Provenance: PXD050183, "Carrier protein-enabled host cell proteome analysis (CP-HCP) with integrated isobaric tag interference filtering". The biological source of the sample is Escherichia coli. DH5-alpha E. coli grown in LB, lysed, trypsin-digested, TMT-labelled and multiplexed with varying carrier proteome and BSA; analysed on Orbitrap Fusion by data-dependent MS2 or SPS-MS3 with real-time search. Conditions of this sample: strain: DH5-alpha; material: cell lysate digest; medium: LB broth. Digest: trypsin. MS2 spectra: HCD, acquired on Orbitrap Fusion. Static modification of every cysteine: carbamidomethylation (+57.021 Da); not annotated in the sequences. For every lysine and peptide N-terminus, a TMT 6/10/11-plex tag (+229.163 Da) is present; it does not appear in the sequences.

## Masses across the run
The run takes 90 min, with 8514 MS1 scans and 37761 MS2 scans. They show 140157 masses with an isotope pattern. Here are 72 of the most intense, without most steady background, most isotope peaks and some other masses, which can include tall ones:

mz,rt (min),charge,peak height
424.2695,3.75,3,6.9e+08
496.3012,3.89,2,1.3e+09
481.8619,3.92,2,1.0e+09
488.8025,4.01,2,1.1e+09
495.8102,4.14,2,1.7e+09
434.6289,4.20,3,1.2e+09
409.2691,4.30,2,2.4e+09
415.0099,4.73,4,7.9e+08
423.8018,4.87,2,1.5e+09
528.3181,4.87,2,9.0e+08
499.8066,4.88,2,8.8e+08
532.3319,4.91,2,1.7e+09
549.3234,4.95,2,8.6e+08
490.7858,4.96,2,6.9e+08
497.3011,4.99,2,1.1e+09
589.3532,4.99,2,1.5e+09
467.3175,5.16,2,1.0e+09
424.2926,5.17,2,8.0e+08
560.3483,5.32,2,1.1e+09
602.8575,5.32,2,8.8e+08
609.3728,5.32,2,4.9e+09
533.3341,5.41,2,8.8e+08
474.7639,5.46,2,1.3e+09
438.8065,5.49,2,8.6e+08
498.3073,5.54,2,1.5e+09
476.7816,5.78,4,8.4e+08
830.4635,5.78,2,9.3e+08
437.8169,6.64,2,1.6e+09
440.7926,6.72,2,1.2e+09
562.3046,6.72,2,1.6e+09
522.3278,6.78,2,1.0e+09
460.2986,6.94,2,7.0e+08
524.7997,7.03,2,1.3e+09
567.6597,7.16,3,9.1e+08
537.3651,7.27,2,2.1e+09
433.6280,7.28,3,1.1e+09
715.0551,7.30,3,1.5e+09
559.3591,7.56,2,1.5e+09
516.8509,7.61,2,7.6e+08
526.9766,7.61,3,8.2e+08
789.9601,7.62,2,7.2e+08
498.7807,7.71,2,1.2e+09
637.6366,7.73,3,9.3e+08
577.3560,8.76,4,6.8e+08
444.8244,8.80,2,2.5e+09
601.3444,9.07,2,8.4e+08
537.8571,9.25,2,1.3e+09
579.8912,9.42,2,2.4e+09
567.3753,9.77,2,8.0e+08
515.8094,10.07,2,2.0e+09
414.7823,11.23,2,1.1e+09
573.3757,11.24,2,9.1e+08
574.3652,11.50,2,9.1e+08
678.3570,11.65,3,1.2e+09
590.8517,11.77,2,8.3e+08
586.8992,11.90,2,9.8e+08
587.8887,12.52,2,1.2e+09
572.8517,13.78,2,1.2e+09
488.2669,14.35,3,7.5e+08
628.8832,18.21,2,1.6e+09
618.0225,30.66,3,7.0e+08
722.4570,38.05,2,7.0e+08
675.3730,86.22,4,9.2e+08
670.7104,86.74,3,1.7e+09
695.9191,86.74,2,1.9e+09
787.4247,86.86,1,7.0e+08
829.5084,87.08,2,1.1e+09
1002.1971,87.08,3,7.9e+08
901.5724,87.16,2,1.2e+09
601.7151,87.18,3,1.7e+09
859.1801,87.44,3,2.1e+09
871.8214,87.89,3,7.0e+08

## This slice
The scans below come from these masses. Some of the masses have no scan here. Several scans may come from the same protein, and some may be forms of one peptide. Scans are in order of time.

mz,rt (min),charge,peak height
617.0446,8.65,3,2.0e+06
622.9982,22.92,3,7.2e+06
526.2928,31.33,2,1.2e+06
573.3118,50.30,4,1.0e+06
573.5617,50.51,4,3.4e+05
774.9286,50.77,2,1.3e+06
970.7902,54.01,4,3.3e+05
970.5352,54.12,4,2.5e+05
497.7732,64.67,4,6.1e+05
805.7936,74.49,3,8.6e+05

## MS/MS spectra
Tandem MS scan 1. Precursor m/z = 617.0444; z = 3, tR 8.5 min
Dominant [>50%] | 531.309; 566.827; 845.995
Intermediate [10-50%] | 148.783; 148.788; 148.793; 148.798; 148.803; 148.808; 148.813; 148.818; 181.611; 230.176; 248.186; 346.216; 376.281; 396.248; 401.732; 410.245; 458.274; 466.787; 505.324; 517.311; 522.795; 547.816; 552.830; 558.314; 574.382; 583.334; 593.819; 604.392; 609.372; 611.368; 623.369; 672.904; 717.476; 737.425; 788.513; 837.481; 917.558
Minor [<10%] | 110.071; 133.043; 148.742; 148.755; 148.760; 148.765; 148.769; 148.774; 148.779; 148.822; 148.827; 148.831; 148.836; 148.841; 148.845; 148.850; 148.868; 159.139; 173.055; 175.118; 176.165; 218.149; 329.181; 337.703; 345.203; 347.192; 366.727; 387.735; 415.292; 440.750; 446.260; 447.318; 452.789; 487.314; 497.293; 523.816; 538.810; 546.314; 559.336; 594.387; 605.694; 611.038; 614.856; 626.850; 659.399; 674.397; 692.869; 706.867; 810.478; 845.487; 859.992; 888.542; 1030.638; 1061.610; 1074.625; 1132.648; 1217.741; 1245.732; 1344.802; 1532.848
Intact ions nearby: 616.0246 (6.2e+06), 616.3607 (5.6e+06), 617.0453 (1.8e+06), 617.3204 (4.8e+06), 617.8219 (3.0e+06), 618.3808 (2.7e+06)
Ion assignments:
mz,ion
376.281,y1 +K
505.324,y2 +E
604.392,y3 +V
717.476,y4 +I
788.513,y5 +A
917.558,y6 +E
1030.638,y7 +L
346.216,b4²⁺
410.245,b5²⁺ +Q
466.787,b6²⁺ +L
1061.610,b7 +E
531.309,b7²⁺
1132.648,b8 +A
566.827,b8²⁺
1245.732,b9 +I
623.369,b9²⁺
1344.802,b10 +V
672.904,b10²⁺
737.425,b11²⁺ +E
487.314,y2-H2O
674.397,b4-NH3
337.703,b4-NH3²⁺
401.732,b5-NH3²⁺
458.274,b6-NH3²⁺
522.795,b7-NH3²⁺
558.314,b8-NH3²⁺
614.856,b9-NH3²⁺
1217.741,a9
611.038,precursor-H2O³⁺
611.368,precursor-NH3³⁺
110.071,Imm-H
Peptide: ARPHQLEAIVEK [0.99]
From: Exodeoxyribonuclease III (xthA, P09030)

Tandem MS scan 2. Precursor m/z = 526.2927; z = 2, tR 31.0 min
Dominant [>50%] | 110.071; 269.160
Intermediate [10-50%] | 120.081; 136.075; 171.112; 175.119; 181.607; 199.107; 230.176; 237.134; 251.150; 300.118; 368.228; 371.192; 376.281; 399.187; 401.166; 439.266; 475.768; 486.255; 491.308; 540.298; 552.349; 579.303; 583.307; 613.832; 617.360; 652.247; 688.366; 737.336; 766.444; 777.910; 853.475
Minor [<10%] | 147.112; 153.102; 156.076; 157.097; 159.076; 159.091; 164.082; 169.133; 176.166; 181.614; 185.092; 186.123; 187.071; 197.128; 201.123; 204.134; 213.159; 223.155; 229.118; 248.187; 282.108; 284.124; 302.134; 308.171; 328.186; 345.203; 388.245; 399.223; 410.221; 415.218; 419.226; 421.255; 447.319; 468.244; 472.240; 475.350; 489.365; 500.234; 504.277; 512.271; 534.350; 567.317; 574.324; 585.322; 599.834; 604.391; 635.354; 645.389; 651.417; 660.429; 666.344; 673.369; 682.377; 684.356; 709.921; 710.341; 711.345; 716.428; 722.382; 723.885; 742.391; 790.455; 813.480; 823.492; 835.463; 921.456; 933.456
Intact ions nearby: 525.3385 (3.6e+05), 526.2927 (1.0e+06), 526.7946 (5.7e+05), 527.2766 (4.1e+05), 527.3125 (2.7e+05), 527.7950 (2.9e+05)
Ion assignments:
mz,ion
156.076,y1 +H
269.160,y2 +L
368.228,y3 +V
345.203,b1 +D
583.307,b3 +HT
684.356,b4 +T
251.150,y2-H2O
666.344,b4-H2O
110.071,Imm-H
Peptide: DHTTVLH [0.90]
From: Chromosomal replication initiator protein DnaA (dnaA, P03004)

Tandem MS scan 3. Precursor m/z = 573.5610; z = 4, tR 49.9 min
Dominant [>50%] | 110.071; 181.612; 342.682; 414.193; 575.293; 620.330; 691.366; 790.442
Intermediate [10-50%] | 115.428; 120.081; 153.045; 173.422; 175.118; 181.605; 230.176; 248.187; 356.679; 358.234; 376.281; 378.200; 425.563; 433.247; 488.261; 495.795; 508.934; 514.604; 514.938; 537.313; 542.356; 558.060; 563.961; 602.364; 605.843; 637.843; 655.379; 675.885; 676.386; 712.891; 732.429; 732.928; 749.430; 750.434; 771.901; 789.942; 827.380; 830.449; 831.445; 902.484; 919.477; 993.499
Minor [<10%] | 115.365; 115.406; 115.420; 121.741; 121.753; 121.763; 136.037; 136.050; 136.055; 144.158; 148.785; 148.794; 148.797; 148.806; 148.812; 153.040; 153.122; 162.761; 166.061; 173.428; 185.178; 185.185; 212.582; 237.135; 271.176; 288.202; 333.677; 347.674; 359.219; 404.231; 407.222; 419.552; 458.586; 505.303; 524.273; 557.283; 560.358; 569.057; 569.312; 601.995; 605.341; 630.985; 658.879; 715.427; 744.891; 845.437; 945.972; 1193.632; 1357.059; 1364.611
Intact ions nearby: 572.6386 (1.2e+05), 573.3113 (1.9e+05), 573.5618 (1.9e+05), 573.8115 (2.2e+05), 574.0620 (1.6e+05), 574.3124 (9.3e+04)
Ion assignments:
mz,ion
175.118,y1 +R
288.202,y2 +I
602.364,y5 +SNL
749.430,y6 +F
993.499,y8 +ED
675.885,y9²⁺ +K
732.429,y10²⁺ +I
789.942,y11²⁺ +D
359.219,b1 +E
488.261,b2 +E
575.293,b3 +S
356.679,b4²⁺ +H
827.380,b5 +D
414.193,b5²⁺
433.247,b7³⁺ +IK
514.604,b9³⁺ +ED
271.176,y2-NH3
557.283,b3-H2O
347.674,b4-H2O²⁺
569.057,precursor-NH3⁴⁺
715.427,int. DIKE
110.071,Imm-H
120.081,Imm-F
514.938,b9³⁺ M+1
569.312,precursor-NH3⁴⁺ M+1
676.386,y9²⁺ M+1
732.928,y10²⁺ M+1
750.434,y6 M+1
790.442,y11²⁺ M+1
Peptide: EESHDIKEDFSNLIR at M+1 [0.99]
From: Chromosomal replication initiator protein DnaA (dnaA, P03004)

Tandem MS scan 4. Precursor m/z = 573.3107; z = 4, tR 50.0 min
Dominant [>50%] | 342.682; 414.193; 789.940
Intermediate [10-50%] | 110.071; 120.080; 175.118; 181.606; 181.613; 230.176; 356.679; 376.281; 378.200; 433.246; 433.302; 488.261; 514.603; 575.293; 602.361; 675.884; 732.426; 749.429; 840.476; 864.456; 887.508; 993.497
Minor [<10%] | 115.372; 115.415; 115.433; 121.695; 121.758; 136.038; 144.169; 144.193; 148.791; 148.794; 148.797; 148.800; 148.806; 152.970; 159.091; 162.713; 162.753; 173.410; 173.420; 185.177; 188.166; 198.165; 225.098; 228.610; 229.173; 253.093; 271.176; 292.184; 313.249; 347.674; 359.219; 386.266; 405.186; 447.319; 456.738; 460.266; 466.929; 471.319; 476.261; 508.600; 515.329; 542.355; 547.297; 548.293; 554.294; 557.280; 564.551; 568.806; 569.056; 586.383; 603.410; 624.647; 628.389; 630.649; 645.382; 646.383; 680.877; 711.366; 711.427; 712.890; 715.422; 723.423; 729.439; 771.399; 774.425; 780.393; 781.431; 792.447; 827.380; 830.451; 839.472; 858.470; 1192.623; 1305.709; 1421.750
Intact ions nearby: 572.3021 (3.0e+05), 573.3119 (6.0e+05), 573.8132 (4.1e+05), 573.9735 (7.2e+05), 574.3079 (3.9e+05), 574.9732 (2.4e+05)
Ion assignments:
mz,ion
175.118,y1 +R
515.329,y4 +NLI
602.361,y5 +S
749.429,y6 +F
864.456,y7 +D
993.497,y8 +E
675.884,y9²⁺ +K
732.426,y10²⁺ +I
789.940,y11²⁺ +D
858.470,y12²⁺ +H
359.219,b1 +E
488.261,b2 +E
575.293,b3 +S
356.679,b4²⁺ +H
827.380,b5 +D
414.193,b5²⁺
433.246,b7³⁺ +IK
476.261,b8³⁺ +E
771.399,b9²⁺ +D
514.603,b9³⁺
630.649,b12³⁺ +FSN
271.176,y2-NH3
723.423,y10-H2O²⁺
781.431,y11-NH3²⁺
557.280,b3-H2O
347.674,b4-H2O²⁺
405.186,b5-H2O²⁺
460.266,a2
547.297,a3
568.806,precursor-H2O⁴⁺
569.056,precursor-NH3⁴⁺
225.098,int. SH
253.093,int. HD
715.422,int. DIKE
110.071,Imm-H
120.080,Imm-F
Peptide: EESHDIKEDFSNLIR [0.99]
From: Chromosomal replication initiator protein DnaA (dnaA, P03004)

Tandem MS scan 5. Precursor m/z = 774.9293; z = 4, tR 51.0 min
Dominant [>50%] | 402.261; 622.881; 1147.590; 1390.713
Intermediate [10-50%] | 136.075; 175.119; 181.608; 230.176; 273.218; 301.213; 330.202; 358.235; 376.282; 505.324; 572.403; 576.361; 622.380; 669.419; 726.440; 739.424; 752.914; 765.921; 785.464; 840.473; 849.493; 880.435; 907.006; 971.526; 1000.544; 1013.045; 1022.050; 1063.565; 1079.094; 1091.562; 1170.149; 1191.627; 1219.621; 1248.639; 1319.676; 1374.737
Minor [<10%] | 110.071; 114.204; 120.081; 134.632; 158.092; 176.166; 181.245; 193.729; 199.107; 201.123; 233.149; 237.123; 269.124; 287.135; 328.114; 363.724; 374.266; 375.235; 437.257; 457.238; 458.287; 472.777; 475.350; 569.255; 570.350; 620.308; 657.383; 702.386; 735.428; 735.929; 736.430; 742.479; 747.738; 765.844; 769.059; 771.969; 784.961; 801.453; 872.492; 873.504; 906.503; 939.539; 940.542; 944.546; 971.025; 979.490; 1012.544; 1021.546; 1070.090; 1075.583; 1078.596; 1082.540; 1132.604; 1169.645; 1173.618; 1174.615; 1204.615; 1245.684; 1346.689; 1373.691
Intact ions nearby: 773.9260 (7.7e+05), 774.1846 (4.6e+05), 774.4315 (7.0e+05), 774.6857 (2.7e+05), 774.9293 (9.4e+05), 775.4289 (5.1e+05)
Ion assignments:
mz,ion
376.282,y1 +K
505.324,y2 +E
576.361,y3 +A
739.424,y4 +Y
840.473,y5 +T
939.539,y6 +V
358.235,b1 +Q
657.383,b4 +LAD
622.380,b8²⁺
735.428,b10²⁺ +PE
784.961,b11²⁺ +V
849.493,b12²⁺ +Q(deam)
907.006,b13²⁺ +D
971.526,b14²⁺ +E
1022.050,b15²⁺ +T
1078.596,b16²⁺ +L
1013.045,b15-H2O²⁺
1070.090,b16-NH3²⁺
1169.645,b18-H2O²⁺
1170.149,b18-NH3²⁺
136.075,Imm-Y
622.881,b8²⁺ M+1
735.929,b10²⁺ M+1
736.430,b10²⁺ M+2
785.464,b11²⁺ M+1
940.542,y6 M+1
1079.094,b16²⁺ M+1
Peptide: QLADGTAKPEVQ(deam)DETLVTYAEK at M+2 [0.75]; or QLADGTAKPEVQDETLVTYAEK at M+3 [0.10]
From: Methionyl-tRNA formyltransferase (fmt, Q8X8F1)

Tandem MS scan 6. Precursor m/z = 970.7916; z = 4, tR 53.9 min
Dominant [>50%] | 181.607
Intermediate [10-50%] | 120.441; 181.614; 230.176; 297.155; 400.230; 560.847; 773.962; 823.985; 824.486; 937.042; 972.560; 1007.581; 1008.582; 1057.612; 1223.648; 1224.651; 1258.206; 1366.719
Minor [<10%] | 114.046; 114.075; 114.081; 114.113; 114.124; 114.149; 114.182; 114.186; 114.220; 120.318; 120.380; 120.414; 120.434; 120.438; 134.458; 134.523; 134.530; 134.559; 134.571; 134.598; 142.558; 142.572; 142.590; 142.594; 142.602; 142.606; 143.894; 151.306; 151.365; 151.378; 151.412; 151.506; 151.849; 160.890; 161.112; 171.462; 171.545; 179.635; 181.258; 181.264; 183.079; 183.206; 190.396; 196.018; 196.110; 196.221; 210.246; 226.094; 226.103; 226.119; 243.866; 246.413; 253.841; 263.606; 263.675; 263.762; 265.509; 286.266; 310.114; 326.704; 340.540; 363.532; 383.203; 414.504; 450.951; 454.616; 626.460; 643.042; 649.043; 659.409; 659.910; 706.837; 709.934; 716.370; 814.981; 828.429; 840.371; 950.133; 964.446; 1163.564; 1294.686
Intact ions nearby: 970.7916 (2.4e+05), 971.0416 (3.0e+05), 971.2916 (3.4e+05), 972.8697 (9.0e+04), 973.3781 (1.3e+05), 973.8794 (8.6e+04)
Ion assignments:
mz,ion
400.230,y3 +PQR
828.429,y7
1223.648,y11
1294.686,y12 +A
560.847,b6²⁺
773.962,b10²⁺
824.486,b11²⁺ +T
937.042,b13²⁺ +PQ
972.560,b14²⁺ +A
1057.612,b16²⁺ +AV
1258.206,b20²⁺
383.203,y3-NH3
Peptide: FEVGTKPVTQ(deam)TPQAAVTSNVAAPAQVAQTQPQR [0.45]; or FEVGTKPVTQTPQ(deam)AAVTSNVAAPAQVAQTQPQR [0.15]; or FEVGTKPVTQTPQAAVTSNVAAPAQVAQTQPQR at M+1 [0.10]; or something unlisted [0.30]
From: Chromosomal replication initiator protein DnaA (dnaA, P03004), if the peptide is right

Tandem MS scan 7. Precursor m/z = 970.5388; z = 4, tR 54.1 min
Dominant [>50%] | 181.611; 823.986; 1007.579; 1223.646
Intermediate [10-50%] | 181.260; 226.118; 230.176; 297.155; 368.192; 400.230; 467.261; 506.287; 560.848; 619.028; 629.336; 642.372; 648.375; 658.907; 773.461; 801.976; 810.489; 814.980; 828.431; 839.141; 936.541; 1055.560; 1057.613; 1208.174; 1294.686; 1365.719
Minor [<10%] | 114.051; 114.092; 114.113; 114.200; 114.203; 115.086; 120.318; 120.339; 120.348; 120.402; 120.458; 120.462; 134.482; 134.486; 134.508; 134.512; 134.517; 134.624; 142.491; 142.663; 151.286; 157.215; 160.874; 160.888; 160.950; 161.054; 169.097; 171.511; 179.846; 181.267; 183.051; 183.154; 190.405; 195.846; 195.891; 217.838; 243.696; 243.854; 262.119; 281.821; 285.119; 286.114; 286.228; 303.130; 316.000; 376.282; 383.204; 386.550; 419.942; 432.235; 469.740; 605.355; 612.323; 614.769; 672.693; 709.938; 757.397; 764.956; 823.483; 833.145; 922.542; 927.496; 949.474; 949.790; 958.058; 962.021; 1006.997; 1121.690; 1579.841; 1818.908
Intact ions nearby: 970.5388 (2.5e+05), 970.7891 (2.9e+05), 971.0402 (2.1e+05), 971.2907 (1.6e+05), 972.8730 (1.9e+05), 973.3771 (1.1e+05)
Ion assignments:
mz,ion
400.230,y3 +PQR
629.336,y5 +TQ
757.397,y6 +Q
828.431,y7 +A
927.496,y8 +V
1055.560,y9 +Q
1223.646,y11 +PA
612.323,y11²⁺
1294.686,y12 +A
1365.719,y13 +A
506.287,b2 +FE
605.355,b3 +V
560.848,b6²⁺ +GTK
658.907,b8²⁺ +PV
773.461,b10²⁺ +TQ
823.986,b11²⁺ +T
936.541,b13²⁺ +PQ
1007.579,b15²⁺ +AA
1208.174,b19²⁺
383.204,y3-NH3
764.956,b10-NH3²⁺
814.980,b11-H2O²⁺
169.097,int. AP
226.118,int. PQ
285.119,int. TSN-H2O
297.155,int. PQA
303.130,int. TSN
368.192,int. PQAA
467.261,int. PQAAV
Peptide: FEVGTKPVTQTPQAAVTSNVAAPAQVAQTQPQR [0.99]
From: Chromosomal replication initiator protein DnaA (dnaA, P03004)

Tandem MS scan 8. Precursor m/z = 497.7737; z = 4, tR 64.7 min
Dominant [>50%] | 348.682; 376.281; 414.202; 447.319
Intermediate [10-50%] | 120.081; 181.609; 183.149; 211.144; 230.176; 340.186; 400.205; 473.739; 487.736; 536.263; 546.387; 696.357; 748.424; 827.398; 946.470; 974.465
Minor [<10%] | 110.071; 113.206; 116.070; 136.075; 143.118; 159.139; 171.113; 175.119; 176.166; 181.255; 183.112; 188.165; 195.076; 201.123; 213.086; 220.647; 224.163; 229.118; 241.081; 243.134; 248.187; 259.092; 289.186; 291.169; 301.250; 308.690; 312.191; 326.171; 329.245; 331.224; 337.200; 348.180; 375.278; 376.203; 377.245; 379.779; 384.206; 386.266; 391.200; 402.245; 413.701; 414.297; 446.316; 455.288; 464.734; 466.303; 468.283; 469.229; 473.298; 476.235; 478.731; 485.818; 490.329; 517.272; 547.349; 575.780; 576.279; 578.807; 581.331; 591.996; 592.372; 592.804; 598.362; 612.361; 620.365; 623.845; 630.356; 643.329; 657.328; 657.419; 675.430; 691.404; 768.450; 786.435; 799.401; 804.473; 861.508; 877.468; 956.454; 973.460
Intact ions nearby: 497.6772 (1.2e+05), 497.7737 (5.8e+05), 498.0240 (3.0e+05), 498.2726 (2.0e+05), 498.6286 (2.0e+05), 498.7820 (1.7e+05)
Ion assignments:
mz,ion
376.281,y1 +K
447.319,y2 +A
224.163,y2²⁺
546.387,y3 +V
675.430,y4 +E
804.473,y5 +E
329.245,b1 +V
466.303,b2 +H
581.331,b3 +D
291.169,b3²⁺
696.357,b4 +D
348.682,b4²⁺
827.398,b5 +M
414.202,b5²⁺
974.465,b6 +F
487.736,b6²⁺
536.263,b7²⁺ +P
592.804,b8²⁺ +L
657.328,b9²⁺ +E
657.419,y4-H2O
956.454,b6-H2O
478.731,b6-H2O²⁺
301.250,a1
799.401,a5
946.470,a6
143.118,int. VA-CO
171.113,int. VA
183.149,int. PL-CO
211.144,int. PL
241.081,int. EE-H2O
243.134,int. LE
259.092,int. EE
110.071,Imm-H
120.081,Imm-F
Peptide: VHDDMFPLEEVAK [0.99]
From: Exodeoxyribonuclease III (xthA, P09030)

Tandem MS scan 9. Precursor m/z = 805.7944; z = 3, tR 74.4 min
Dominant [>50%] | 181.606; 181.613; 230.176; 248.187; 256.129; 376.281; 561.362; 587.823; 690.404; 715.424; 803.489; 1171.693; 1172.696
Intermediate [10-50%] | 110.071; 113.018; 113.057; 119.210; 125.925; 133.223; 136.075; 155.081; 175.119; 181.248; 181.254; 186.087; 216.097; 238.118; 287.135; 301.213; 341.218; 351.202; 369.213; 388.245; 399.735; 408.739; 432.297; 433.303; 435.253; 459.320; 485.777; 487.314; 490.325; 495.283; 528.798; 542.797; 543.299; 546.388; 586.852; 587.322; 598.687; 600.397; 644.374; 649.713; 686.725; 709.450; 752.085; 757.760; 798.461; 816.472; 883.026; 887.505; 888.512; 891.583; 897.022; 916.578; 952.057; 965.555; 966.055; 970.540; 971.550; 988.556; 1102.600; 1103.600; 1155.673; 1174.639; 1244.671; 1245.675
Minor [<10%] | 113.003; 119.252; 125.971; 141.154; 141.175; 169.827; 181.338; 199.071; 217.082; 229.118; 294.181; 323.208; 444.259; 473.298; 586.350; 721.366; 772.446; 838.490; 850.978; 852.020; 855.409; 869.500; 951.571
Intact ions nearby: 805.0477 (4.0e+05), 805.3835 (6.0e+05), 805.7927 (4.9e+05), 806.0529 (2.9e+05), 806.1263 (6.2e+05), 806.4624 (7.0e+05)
Ion assignments:
mz,ion
376.281,y1 +K
490.325,y2 +N
561.362,y3 +A
690.404,y4 +E
803.489,y5 +L
916.578,y6 +I
1171.693,y9 +PGT
586.350,y9²⁺
850.978,y15²⁺
301.213,b1 +A
388.245,b2 +S
487.314,b3 +V
600.397,b4 +I
715.424,b5 +D
816.472,b6 +T
887.505,b7 +A
988.556,b8 +T
1102.600,b9 +N
1244.671,b11 +AA
473.298,y2-NH3
798.461,b6-H2O
869.500,b7-H2O
970.540,b8-H2O
459.320,a3
238.118,int. PGT-H2O
256.129,int. PGT
287.135,int. ATN
369.213,int. PGTI
1103.600,b9 M+1
Peptide: ASVIDTATNAAPGTILEANK [0.99]
From: Methionyl-tRNA formyltransferase (fmt, Q8X8F1)

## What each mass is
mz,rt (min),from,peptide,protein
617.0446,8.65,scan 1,ARPHQLEAIVEK,xthA
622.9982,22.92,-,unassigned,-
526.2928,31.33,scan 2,DHTTVLH,dnaA
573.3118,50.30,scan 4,EESHDIKEDFSNLIR,dnaA
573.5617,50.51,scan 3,EESHDIKEDFSNLIR at M+1,dnaA
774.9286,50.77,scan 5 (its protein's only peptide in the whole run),QLADGTAKPEVQ(deam)DETLVTYAEK at M+2 (uncertain),fmt (rests on one peptide)
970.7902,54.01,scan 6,FEVGTKPVTQ(deam)TPQAAVTSNVAAPAQVAQTQPQR (only a guess),"dnaA, if the peptide is right"
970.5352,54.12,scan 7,FEVGTKPVTQTPQAAVTSNVAAPAQVAQTQPQR,dnaA
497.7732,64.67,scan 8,VHDDMFPLEEVAK,xthA
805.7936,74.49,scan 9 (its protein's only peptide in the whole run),ASVIDTATNAAPGTILEANK,fmt (rests on one peptide)

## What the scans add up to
- Scans 1 and 8: 2 peptides of Exodeoxyribonuclease III (xthA, P09030). These scans cover residues 13-24 and 37-49 of its 268 residues.
- Scans 2, 3, 4 and 7: 3 peptides of Chromosomal replication initiator protein DnaA (dnaA, P03004). These scans cover residues 76-108, 433-439 and 449-463 of its 467 residues. Scan 6 may belong here too.
- Scans 5 and 9: 2 peptides of Methionyl-tRNA formyltransferase (fmt, Q8X8F1). These scans cover residues 186-207 and 251-270 of its 315 residues.